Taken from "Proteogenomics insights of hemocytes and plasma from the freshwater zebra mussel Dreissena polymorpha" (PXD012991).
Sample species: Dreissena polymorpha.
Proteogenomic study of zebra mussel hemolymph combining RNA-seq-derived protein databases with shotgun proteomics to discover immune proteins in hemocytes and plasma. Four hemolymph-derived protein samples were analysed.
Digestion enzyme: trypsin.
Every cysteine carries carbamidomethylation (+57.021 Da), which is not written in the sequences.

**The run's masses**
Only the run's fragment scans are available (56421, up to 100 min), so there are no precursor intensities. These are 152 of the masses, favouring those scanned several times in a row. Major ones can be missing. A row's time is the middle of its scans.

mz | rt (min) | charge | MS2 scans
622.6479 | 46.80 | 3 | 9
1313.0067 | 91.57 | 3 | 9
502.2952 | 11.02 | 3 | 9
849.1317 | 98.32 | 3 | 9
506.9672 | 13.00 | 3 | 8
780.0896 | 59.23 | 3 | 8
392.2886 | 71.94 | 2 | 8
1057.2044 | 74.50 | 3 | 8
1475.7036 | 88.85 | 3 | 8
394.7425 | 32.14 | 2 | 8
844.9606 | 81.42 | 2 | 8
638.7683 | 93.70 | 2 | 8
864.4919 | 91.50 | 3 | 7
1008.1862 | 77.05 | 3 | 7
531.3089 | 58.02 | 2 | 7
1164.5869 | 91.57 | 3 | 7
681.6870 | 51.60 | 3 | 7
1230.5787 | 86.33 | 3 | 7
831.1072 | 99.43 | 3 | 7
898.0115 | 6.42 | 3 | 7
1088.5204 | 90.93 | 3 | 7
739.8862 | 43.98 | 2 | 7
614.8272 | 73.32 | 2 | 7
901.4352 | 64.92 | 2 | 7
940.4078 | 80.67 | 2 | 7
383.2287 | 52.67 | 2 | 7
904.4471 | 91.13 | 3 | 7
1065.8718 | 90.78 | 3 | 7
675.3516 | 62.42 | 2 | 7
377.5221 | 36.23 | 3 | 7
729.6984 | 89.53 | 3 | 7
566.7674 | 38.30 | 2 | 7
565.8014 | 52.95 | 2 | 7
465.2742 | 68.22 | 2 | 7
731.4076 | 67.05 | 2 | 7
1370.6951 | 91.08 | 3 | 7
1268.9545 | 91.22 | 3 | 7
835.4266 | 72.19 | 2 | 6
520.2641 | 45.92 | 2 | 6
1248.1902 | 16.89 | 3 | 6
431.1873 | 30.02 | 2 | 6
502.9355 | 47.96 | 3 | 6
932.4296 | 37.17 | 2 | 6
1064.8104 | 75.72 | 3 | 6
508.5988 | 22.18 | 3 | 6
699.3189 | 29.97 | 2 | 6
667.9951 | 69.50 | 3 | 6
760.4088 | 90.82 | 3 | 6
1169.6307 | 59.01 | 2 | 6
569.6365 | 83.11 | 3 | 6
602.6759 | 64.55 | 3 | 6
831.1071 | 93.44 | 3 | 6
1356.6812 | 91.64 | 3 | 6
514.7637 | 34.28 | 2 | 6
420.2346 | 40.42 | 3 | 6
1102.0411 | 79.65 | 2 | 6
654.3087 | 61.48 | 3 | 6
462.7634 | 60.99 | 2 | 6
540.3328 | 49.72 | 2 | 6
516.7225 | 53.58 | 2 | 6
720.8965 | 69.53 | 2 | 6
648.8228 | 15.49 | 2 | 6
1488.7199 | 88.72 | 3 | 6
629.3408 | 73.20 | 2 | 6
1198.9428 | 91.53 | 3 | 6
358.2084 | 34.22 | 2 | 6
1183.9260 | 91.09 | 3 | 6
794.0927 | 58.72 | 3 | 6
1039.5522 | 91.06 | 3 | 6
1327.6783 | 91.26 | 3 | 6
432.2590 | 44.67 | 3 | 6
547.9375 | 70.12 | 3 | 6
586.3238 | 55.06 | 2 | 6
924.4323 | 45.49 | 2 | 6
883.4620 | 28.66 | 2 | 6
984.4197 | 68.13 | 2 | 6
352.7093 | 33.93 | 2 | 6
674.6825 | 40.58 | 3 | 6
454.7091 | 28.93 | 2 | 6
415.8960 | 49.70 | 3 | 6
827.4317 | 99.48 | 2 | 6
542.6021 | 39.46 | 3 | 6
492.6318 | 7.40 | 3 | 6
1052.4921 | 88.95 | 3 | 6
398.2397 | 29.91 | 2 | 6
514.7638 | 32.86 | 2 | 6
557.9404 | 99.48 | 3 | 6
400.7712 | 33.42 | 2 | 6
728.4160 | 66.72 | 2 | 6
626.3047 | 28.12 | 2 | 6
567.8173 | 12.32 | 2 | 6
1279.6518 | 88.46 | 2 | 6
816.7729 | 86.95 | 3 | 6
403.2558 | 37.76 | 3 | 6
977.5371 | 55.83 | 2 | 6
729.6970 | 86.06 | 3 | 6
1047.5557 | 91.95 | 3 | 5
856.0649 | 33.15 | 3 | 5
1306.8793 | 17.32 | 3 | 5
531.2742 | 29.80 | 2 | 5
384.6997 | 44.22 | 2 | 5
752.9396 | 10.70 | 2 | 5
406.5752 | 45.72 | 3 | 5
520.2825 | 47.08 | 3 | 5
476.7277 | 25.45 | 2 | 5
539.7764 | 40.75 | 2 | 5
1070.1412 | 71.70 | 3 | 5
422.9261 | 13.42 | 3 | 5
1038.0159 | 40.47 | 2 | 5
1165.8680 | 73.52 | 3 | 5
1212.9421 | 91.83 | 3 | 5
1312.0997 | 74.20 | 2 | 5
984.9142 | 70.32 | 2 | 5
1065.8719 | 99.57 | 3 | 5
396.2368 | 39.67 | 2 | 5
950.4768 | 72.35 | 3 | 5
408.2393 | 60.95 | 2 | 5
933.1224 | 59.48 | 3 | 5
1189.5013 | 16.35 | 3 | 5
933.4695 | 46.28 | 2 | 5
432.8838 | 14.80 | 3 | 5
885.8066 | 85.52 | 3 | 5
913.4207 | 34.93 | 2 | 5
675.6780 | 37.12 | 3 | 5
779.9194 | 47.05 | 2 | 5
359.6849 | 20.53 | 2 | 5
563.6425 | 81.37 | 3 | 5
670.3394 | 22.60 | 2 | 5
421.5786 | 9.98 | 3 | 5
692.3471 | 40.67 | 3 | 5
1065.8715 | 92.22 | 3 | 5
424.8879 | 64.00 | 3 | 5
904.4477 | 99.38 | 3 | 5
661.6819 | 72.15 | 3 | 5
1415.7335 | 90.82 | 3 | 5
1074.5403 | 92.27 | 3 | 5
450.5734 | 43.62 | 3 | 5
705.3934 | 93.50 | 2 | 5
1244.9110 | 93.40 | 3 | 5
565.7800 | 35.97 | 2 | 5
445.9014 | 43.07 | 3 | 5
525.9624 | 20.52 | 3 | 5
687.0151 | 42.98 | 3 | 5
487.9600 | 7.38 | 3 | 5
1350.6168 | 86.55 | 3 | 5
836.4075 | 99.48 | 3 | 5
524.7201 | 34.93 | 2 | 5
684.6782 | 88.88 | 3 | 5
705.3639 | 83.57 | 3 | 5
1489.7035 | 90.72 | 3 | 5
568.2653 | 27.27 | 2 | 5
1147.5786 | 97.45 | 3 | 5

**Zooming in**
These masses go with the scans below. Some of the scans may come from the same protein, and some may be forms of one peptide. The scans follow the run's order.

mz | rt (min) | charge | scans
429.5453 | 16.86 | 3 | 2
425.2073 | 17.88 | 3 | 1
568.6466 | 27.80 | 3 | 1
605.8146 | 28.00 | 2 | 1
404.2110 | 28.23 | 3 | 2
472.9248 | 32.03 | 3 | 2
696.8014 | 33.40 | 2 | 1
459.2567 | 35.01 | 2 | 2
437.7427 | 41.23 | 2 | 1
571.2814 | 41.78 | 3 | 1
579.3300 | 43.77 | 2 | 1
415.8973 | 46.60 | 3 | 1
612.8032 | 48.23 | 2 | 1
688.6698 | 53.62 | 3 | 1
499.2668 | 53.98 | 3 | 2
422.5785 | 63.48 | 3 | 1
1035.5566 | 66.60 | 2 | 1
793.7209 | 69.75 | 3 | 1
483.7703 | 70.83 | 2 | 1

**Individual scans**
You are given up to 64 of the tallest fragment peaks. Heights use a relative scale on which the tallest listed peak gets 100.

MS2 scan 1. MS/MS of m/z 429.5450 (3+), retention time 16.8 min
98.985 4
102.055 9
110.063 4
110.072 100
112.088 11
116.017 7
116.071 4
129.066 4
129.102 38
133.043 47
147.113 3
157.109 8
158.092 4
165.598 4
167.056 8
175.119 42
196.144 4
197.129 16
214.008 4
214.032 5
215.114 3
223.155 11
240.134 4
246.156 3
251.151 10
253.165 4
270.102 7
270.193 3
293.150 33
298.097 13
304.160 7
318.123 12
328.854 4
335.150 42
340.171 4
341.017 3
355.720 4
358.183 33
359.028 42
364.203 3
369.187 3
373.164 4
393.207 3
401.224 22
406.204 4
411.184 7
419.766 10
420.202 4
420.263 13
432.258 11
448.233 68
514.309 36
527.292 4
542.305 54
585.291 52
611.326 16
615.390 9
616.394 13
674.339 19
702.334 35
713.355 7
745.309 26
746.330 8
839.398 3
Plausible peptides:
#1 RNSALCHICR - 99%
Annotation: 110.072 imm. H, 112.088 imm. R-NH3, 133.043 imm. C(cam), 157.109 y1-H2O, 158.092 y1-NH3, 175.119 y1, 215.114 b4²⁺, 223.155 int(HI-CO), 251.151 int(HI), 270.102 int(CH-CO), 293.150 y4²⁺, 298.097 int(CH), 318.123 y2-NH3, 335.150 y2, 340.171 b3-H2O, 358.183 b3, 373.164 y5²⁺, 411.184 int(LCH), 420.202 b7²⁺, 448.233 y3, 514.309 a5, 542.305 b5, 585.291 y4, 674.339 a6, 702.334 b6, 839.398 b7

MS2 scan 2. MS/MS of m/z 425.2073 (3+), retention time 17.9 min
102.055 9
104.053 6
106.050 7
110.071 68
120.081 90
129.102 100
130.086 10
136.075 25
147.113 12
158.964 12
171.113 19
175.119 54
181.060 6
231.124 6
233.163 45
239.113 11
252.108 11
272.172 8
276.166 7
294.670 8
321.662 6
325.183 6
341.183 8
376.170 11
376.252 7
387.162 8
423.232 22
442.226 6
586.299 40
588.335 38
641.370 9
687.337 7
Plausible peptides:
#1 THHNPTYFTR - 99%
Annotation: 110.071 imm. H, 120.081 imm. F, 136.075 imm. Y, 175.119 y1, 239.113 b2, 252.108 int(HN), 276.166 y2, 376.170 b3, 423.232 y3, 586.299 y4, 687.337 y5

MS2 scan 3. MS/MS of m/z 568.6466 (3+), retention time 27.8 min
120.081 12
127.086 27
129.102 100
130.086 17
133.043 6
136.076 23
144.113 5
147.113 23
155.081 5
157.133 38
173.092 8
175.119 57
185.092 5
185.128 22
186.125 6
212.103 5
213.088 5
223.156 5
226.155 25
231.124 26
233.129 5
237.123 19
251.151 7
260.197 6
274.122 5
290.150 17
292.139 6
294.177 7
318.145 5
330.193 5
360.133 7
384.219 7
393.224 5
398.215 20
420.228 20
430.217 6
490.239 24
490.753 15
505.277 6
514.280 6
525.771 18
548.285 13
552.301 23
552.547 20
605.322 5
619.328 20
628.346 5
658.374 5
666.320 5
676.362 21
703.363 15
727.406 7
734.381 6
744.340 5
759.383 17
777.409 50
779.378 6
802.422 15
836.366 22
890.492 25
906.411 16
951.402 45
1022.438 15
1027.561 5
Plausible peptides:
#1 EAKHPIHLTADTTLR at M+1 - 85%
#2 other - 15%
Annotation: 173.092 a2, 175.119 y1, 186.125 y3-H2O²⁺, 398.215 b7-H2O²⁺, 505.277 b9-H2O²⁺, 514.280 b9²⁺, 605.322 y5, 658.374 b6-H2O, 676.362 y6, 777.409 y7, 890.492 y8, 1027.561 b9

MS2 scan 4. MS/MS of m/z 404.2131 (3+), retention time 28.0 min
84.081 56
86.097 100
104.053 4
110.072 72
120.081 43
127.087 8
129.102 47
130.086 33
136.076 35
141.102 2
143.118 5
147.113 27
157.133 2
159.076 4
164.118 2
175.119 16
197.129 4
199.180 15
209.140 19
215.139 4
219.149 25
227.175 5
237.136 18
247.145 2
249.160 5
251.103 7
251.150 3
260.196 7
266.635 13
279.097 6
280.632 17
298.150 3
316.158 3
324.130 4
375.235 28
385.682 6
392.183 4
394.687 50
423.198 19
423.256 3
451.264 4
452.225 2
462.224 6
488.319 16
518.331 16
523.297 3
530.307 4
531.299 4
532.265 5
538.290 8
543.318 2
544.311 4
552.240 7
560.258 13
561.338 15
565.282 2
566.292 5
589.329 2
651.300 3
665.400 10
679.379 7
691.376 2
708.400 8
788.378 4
Plausible peptides:
#1 HVADHIDYIK - 99%
Annotation: 84.081 imm. K-NH3, 86.097 imm. L/I, 110.072 imm. H, 129.102 y1-H2O, 130.086 y1-NH3, 136.076 imm. Y, 147.113 y1, 209.140 a2, 237.136 b2, 251.103 int(DY-CO), 251.150 int(HI), 260.196 y2, 279.097 int(DY), 280.632 b5²⁺, 324.130 int(ADH), 385.682 b7-H2O²⁺, 392.183 int(IDY), 394.687 b7²⁺, 423.198 b4, 423.256 y3, 452.225 y7²⁺, 532.265 a5, 538.290 y4, 560.258 b5, 788.378 b7

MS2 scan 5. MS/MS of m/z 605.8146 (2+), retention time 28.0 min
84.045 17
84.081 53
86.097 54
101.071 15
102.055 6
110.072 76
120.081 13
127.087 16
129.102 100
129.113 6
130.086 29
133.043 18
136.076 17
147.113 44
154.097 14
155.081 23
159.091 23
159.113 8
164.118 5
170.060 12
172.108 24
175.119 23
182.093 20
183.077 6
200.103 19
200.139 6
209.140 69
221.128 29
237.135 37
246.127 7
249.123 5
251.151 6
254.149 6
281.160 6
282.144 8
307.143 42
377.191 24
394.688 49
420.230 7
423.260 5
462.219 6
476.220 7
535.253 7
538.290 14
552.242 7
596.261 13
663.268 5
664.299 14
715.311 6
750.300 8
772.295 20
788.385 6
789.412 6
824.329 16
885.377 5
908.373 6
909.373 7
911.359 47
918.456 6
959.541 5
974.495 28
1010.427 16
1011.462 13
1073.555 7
Same neutral mass as scan 4, at another charge and at about the same time. Recurring here: scan 4's b2, b7²⁺, y1, y3 and y4.
Plausible peptides:
#1 HVADHIDYIK - 99%
Annotation: 84.081 imm. K-NH3, 86.097 imm. L/I, 110.072 imm. H, 129.102 y1-H2O, 130.086 y1-NH3, 136.076 imm. Y, 147.113 y1, 209.140 a2, 237.135 b2, 394.688 b7²⁺, 423.260 y3, 476.220 b8²⁺, 538.290 y4, 974.495 y8, 1073.555 y9
Looks chimeric with: QAVSCEDLCK, charge 2, m/z 605.27; its peaks: 200.103 b2, 307.143 y2, 420.230 y3, 535.253 y4, 664.299 y5, 824.329 y6, 911.359 y7, 1010.427 y8

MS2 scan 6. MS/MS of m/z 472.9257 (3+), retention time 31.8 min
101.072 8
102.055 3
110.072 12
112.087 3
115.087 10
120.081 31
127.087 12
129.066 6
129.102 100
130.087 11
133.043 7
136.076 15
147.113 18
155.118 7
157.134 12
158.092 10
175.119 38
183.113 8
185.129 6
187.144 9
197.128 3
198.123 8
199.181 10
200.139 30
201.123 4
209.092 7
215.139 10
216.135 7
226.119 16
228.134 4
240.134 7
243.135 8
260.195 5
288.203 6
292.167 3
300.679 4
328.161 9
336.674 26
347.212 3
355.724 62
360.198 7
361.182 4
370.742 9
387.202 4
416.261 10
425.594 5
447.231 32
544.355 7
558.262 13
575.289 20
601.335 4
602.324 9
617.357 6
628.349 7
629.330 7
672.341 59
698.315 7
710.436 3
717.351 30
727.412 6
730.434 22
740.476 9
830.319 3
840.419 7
Plausible peptides:
#1 QKELFVPQSGQR - 90%
Annotation: 101.072 a1, 102.055 imm. E, 112.087 imm. R-NH3, 120.081 b2-H2O²⁺, 158.092 y1-NH3, 175.119 y1, 240.134 b2-NH3, 328.161 y6-NH3²⁺, 336.674 y6²⁺, 360.198 y3, 447.231 y4, 558.262 y5-NH3, 575.289 y5, 628.349 b5-H2O, 629.330 b5-NH3, 672.341 y6, 727.412 b6-H2O

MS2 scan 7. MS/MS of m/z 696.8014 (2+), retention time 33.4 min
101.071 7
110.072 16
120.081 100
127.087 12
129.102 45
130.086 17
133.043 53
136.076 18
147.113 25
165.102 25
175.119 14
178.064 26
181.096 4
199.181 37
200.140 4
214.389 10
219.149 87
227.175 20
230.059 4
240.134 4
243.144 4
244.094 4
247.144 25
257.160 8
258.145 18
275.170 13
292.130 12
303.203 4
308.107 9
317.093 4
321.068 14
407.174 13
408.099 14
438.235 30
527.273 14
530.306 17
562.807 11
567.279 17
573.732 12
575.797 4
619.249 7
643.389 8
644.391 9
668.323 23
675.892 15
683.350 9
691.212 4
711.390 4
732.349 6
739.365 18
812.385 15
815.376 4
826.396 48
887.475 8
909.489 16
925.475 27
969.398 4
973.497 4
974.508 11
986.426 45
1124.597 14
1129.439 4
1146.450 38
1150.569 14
Plausible peptides:
#1 VFCCSATEYQK - 99%
Annotation: 101.071 imm. Q, 120.081 imm. F, 129.102 y1-H2O, 130.086 y1-NH3, 133.043 imm. C(cam), 136.076 imm. Y, 147.113 y1, 219.149 a2, 247.144 b2, 257.160 y2-H2O, 258.145 y2-NH3, 275.170 y2, 292.130 int(YQ), 308.107 int(FC), 321.068 int(CC), 407.174 b3, 408.099 int(CCS), 438.235 y3, 567.279 y4, 573.732 y9²⁺, 668.323 y5, 739.365 y6, 826.396 y7, 969.398 y8-NH3, 986.426 y8, 1129.439 y9-NH3, 1146.450 y9

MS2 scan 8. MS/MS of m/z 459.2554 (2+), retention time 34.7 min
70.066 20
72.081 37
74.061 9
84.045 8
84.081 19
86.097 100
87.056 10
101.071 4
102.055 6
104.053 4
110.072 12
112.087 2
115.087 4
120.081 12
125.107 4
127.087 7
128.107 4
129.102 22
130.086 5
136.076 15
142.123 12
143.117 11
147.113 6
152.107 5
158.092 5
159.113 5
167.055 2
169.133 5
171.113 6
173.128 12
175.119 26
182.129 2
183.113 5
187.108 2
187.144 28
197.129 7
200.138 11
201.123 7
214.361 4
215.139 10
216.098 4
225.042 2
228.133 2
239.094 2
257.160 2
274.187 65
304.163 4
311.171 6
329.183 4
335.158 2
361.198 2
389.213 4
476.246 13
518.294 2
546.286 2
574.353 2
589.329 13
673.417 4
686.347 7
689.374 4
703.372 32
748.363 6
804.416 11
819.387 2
Plausible peptides:
#1 LTNLSDVR - 99%
Annotation: 72.081 imm. V, 74.061 imm. T, 86.097 imm. L/I, 87.056 imm. N, 112.087 imm. R-NH3, 158.092 y1-NH3, 173.128 int(LS-CO), 175.119 y1, 183.113 int(LS-H2O), 187.144 a2, 197.129 b2-H2O, 200.138 int(NL-CO), 201.123 int(LS), 215.139 b2, 216.098 int(TN), 228.133 int(NL), 257.160 y2-NH3, 274.187 y2, 311.171 b3-H2O, 329.183 b3, 389.213 y3, 476.246 y4, 589.329 y5, 686.347 y6-NH3, 703.372 y6, 804.416 y7

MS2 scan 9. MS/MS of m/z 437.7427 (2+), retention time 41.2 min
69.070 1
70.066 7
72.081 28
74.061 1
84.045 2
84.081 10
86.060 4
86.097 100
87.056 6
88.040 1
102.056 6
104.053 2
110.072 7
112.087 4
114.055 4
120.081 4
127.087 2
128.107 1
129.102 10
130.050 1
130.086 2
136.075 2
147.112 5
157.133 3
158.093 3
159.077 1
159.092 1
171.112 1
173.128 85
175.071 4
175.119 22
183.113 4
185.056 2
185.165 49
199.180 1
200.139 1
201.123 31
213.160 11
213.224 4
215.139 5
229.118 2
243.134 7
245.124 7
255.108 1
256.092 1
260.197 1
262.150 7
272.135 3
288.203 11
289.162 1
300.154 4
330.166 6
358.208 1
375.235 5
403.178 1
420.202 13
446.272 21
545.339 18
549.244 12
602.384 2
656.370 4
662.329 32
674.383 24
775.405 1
Plausible peptides:
#1 VILEMNR - 99%
Annotation: 72.081 imm. V, 84.045 imm. E-H2O, 86.097 imm. L/I, 87.056 imm. N, 102.056 imm. E, 104.053 imm. M, 112.087 imm. R-NH3, 158.093 y1-NH3, 175.119 y1, 185.165 a2, 213.160 b2, 215.139 int(LE-CO), 243.134 int(LE), 272.135 y2-NH3, 289.162 y2, 403.178 y3-NH3, 420.202 y3, 549.244 y4, 662.329 y5

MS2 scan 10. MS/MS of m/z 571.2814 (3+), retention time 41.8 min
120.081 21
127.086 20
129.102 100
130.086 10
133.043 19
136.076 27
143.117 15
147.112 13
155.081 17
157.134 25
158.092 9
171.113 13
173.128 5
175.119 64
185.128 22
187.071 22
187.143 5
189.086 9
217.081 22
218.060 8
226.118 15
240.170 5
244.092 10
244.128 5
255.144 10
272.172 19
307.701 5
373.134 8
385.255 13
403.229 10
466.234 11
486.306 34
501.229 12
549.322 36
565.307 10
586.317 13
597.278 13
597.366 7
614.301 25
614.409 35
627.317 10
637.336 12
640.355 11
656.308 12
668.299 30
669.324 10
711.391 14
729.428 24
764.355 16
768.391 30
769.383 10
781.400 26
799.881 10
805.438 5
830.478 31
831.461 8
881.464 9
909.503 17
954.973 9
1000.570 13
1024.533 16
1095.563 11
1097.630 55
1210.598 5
Plausible peptides:
#1 IASETDADKLAMYQR - 99%
Annotation: 136.076 imm. Y, 157.134 a2, 158.092 y1-NH3, 175.119 y1, 185.128 b2, 466.234 y3, 597.278 y4, 764.355 y13²⁺, 781.400 y6, 799.881 y14²⁺, 909.503 y7, 1024.533 y8, 1095.563 y9, 1210.598 y10
Looks chimeric with: KGEGEIPGLTDKTIPR, charge 3, m/z 570.98; its peaks: 272.172 y2, 385.255 y3, 486.306 y4, 501.229 b5, 729.428 y6, 768.391 b8, 830.478 y7, 1097.630 y10

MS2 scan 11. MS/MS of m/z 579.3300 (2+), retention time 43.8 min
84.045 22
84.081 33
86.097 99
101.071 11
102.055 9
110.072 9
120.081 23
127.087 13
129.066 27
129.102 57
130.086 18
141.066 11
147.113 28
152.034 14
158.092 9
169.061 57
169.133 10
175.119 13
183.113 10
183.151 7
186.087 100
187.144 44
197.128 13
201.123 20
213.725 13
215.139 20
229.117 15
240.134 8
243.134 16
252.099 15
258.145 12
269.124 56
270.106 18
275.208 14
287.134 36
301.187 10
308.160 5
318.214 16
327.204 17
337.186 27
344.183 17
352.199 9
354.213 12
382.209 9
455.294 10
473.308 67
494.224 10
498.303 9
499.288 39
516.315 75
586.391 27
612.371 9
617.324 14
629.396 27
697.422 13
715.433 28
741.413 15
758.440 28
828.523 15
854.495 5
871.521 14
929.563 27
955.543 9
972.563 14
Plausible peptides:
#1 GQGSLPETLKK - 75%
#2 other - 25%
Annotation: 84.045 imm. E-H2O, 84.081 imm. K-NH3, 86.097 imm. L/I, 101.071 imm. Q, 102.055 imm. E, 129.102 y1-H2O, 130.086 y1-NH3, 147.113 y1, 158.092 a2, 169.061 b2-NH3, 186.087 b2, 240.134 int(GSL-H2O), 258.145 int(GSL), 275.208 y2, 344.183 int(ETL), 697.422 y6-H2O, 715.433 y6, 828.523 y7, 955.543 y9-NH3, 972.563 y9

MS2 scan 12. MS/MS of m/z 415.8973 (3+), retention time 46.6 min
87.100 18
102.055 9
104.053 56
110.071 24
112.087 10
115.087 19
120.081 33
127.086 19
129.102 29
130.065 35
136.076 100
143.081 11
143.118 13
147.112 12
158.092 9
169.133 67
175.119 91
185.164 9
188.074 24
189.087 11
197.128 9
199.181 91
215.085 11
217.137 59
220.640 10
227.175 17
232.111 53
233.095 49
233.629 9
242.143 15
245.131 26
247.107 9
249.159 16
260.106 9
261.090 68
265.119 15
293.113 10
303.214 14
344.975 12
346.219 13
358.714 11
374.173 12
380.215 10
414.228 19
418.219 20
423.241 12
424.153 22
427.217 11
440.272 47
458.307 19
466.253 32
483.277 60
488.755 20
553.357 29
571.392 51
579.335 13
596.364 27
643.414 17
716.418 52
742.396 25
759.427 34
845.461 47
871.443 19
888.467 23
Plausible peptides: none found

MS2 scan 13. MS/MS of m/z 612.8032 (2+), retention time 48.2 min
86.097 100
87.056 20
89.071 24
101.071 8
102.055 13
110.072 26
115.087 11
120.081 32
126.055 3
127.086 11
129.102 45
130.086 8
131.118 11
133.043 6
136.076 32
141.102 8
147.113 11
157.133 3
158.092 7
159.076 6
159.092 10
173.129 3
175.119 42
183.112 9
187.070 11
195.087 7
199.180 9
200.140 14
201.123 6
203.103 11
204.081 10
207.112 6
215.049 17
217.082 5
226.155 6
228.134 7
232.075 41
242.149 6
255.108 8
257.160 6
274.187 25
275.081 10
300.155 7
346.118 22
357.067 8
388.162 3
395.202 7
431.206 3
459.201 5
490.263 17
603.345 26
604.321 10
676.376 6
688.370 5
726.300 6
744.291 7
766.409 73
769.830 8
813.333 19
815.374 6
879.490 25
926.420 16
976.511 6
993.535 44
Plausible peptides:
#1 ACNIYLSEVR - 99%
Annotation: 86.097 imm. L/I, 87.056 imm. N, 102.055 imm. E, 133.043 imm. C(cam), 136.076 imm. Y, 158.092 y1-NH3, 173.129 int(LS-CO), 175.119 y1, 183.112 int(LS-H2O), 200.140 int(NI-CO), 201.123 int(LS), 204.081 a2, 217.082 int(SE), 228.134 int(NI), 232.075 b2, 257.160 y2-NH3, 274.187 y2, 275.081 int(CN), 346.118 b3, 388.162 int(CNI), 431.206 a4, 459.201 b4, 490.263 y4, 603.345 y5, 766.409 y6, 879.490 y7, 976.511 y8-NH3, 993.535 y8

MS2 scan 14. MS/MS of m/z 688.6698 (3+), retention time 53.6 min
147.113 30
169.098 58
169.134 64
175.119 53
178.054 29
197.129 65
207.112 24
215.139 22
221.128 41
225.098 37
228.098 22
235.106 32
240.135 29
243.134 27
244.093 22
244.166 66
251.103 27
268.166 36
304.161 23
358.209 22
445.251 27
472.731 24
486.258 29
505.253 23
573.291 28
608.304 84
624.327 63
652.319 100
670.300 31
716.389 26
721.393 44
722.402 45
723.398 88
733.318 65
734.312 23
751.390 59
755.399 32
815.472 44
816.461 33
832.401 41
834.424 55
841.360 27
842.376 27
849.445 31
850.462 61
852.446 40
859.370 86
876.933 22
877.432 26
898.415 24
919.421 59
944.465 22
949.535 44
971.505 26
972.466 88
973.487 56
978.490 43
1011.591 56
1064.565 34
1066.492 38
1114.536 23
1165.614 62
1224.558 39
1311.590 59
Plausible peptides:
#1 APVIFSHSSAFSVCNHFR at M+1 - 99%
Annotation: 169.098 b2, 175.119 y1, 268.166 b3, 573.291 y4, 733.318 y5, 898.415 y15²⁺, 919.421 y7, 1066.492 y8, 1224.558 y10, 1311.590 y11

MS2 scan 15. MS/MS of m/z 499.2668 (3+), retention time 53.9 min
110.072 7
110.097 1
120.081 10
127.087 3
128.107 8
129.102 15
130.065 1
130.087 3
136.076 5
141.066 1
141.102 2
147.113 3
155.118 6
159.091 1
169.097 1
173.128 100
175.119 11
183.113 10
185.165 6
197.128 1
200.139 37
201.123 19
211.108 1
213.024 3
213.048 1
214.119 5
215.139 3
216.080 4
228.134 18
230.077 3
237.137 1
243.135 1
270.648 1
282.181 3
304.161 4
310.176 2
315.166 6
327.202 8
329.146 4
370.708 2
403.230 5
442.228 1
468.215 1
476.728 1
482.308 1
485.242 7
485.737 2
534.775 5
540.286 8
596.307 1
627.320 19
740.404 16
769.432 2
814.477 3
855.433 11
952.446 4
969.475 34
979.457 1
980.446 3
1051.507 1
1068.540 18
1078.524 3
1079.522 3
Plausible peptides:
#1 TVNLVNDLSHVER - 99%
Annotation: 110.072 imm. H, 173.128 a2, 175.119 y1, 183.113 b2-H2O, 200.139 int(NL-CO), 201.123 b2, 214.119 int(VN), 228.134 int(NL), 230.077 int(ND), 237.137 int(HV), 270.648 y4²⁺, 304.161 y2, 315.166 b3, 327.202 int(VNL), 329.146 int(VND), 370.708 y6²⁺, 403.230 y3, 442.228 int(LVND), 476.728 y8-NH3²⁺, 485.242 y8²⁺, 534.775 y9²⁺, 540.286 y4, 627.320 y5, 740.404 y6, 855.433 y7, 952.446 y8-NH3, 969.475 y8, 1051.507 y9-NH3, 1068.540 y9

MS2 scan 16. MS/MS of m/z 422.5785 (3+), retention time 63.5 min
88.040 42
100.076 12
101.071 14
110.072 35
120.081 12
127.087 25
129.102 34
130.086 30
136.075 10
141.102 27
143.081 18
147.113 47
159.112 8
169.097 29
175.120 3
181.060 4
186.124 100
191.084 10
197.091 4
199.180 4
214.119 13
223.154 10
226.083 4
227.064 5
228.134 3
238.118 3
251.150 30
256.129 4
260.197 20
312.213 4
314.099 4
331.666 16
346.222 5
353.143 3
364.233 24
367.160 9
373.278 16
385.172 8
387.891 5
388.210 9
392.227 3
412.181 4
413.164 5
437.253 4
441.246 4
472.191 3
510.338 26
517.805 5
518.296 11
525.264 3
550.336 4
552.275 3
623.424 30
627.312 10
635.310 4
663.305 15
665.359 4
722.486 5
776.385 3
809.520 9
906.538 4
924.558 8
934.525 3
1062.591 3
Plausible peptides:
#1 NVQDSVLHLLK - 99%
Annotation: 88.040 imm. D, 101.071 imm. Q, 110.072 imm. H, 129.102 y1-H2O, 130.086 y1-NH3, 147.113 y1, 186.124 a2, 197.091 b2-NH3, 214.119 b2, 223.154 int(LH-CO), 228.134 int(VQ), 251.150 int(LH), 260.197 y2, 312.213 y5²⁺, 364.233 int(LHL), 373.278 y3, 437.253 int(SVLH), 510.338 y4, 517.805 y9-H2O²⁺, 518.296 y9-NH3²⁺, 623.424 y5, 722.486 y6, 809.520 y7, 906.538 y8-H2O, 924.558 y8

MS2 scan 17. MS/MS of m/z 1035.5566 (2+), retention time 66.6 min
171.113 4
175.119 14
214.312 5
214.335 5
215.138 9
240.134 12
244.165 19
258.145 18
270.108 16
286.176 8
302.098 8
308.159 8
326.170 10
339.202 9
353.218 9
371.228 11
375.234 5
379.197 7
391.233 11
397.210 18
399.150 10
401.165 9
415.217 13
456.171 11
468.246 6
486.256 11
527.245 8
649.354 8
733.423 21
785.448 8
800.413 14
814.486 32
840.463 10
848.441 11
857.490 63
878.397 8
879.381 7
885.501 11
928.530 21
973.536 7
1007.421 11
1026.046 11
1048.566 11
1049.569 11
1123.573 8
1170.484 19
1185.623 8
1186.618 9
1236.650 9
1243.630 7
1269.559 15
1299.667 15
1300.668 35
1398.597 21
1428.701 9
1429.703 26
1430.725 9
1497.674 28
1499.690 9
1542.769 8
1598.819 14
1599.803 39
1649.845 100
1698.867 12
Plausible peptides:
#1 VASLVGLEGGHSIDSSLGTLR at M+2 - 99%
Annotation: 171.113 b2, 175.119 y1, 240.134 b3-H2O, 258.145 b3, 353.218 b4-H2O, 371.228 b4, 733.423 y7, 848.441 y8, 1026.046 precursor-NH3²⁺, 1048.566 y10, 1049.569 y10 13C, 1185.623 y11, 1186.618 y11 13C, 1299.667 y13, 1300.668 y13 13C, 1428.701 y14, 1429.703 y14 13C, 1598.819 y16

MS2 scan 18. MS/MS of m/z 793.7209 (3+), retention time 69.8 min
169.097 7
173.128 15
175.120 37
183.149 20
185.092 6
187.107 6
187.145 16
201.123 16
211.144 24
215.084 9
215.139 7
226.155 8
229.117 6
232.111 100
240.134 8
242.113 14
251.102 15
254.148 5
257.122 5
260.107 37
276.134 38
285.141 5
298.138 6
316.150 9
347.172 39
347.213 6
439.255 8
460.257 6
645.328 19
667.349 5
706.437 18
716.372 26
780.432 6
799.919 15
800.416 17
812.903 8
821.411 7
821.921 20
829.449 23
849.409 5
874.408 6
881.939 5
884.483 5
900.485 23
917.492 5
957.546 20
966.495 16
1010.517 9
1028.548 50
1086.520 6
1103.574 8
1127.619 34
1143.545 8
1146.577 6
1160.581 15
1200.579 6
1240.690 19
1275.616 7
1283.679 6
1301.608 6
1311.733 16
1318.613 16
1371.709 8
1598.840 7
Plausible peptides: unidentified

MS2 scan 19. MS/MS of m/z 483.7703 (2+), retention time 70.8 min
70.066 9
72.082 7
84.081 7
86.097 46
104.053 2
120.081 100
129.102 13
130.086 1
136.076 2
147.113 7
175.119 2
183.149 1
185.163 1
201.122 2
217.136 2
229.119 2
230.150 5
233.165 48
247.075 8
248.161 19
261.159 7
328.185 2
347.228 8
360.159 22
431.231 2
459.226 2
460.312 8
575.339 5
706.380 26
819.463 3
Plausible peptides:
#1 FLMDLVTK - 99%
Annotation: 72.082 imm. V, 84.081 imm. K-NH3, 86.097 imm. L/I, 104.053 imm. M, 120.081 imm. F, 129.102 y1-H2O, 130.086 y1-NH3, 147.113 y1, 201.122 int(VT), 229.119 int(DL), 230.150 y2-H2O, 233.165 a2, 247.075 int(MD), 248.161 y2, 261.159 b2, 328.185 int(DLV), 347.228 y3, 360.159 int(LMD), 459.226 int(MDLV), 460.312 y4, 575.339 y5, 706.380 y6, 819.463 y7

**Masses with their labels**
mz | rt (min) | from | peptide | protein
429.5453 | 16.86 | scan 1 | RNSALCHICR | Saposin B-type domain-containing protein (A0A9D4M8H1)
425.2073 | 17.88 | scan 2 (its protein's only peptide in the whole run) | THHNPTYFTR | 5'-nucleotidase domain-containing protein 3 (A0A9D4G415) (rests on one peptide)
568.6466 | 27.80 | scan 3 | EAKHPIHLTADTTLR at M+1 | Eukaryotic translation initiation factor 3 subunit F (A0A9D4KHF3)
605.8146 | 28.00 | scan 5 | HVADHIDYIK | Dipeptidase (A0A9D4CBJ7)
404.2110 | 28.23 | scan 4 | HVADHIDYIK | Dipeptidase (A0A9D4CBJ7)
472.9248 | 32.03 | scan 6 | QKELFVPQSGQR | Cysteine--tRNA ligase, cytoplasmic (A0A9D4NCL4)
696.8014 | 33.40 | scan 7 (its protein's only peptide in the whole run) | VFCCSATEYQK | Uncharacterized protein (A0A9D4DXX4) (rests on one peptide)
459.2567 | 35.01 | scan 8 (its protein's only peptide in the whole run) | LTNLSDVR | VWFA domain-containing protein (A0A9D4RAP8) (rests on one peptide)
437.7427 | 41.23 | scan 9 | VILEMNR | Dipeptidase (A0A9D4CBJ7)
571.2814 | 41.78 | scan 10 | IASETDADKLAMYQR | Cysteine--tRNA ligase, cytoplasmic (A0A9D4NCL4)
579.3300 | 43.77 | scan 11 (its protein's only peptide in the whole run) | GQGSLPETLKK (uncertain) | EF-hand domain-containing protein (A0A9D4I598), if the peptide is right (rests on one peptide)
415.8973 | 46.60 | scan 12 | unknown | -
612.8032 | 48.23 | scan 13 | ACNIYLSEVR | Cysteine--tRNA ligase, cytoplasmic (A0A9D4NCL4)
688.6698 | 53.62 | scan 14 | APVIFSHSSAFSVCNHFR at M+1 | Dipeptidase (A0A9D4CBJ7)
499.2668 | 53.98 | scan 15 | TVNLVNDLSHVER | Eukaryotic translation initiation factor 3 subunit F (A0A9D4KHF3)
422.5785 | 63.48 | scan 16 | NVQDSVLHLLK | Dipeptidase (A0A9D4CBJ7)
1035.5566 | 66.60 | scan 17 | VASLVGLEGGHSIDSSLGTLR at M+2 | Dipeptidase (A0A9D4CBJ7)
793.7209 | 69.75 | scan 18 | unknown | -
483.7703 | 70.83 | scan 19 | FLMDLVTK | Eukaryotic translation initiation factor 3 subunit F (A0A9D4KHF3)

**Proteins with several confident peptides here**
- Scans 3, 15 and 19: 3 peptides of Eukaryotic translation initiation factor 3 subunit F (DPMN_113388, A0A9D4KHF3). These scans cover residues 108-122, 177-189 and 222-229 of its 273 residues.
- Scans 4, 5, 9, 14, 16 and 17: 5 peptides of Dipeptidase (DPMN_063759, A0A9D4CBJ7). These scans cover residues 212-232, 283-289, 313-341 and 370-379 of its 478 residues.
- Scans 6, 10 and 13: 3 peptides of Cysteine--tRNA ligase, cytoplasmic (DPMN_014890, A0A9D4NCL4). These scans cover residues 36-47, 138-152 and 521-530 of its 741 residues.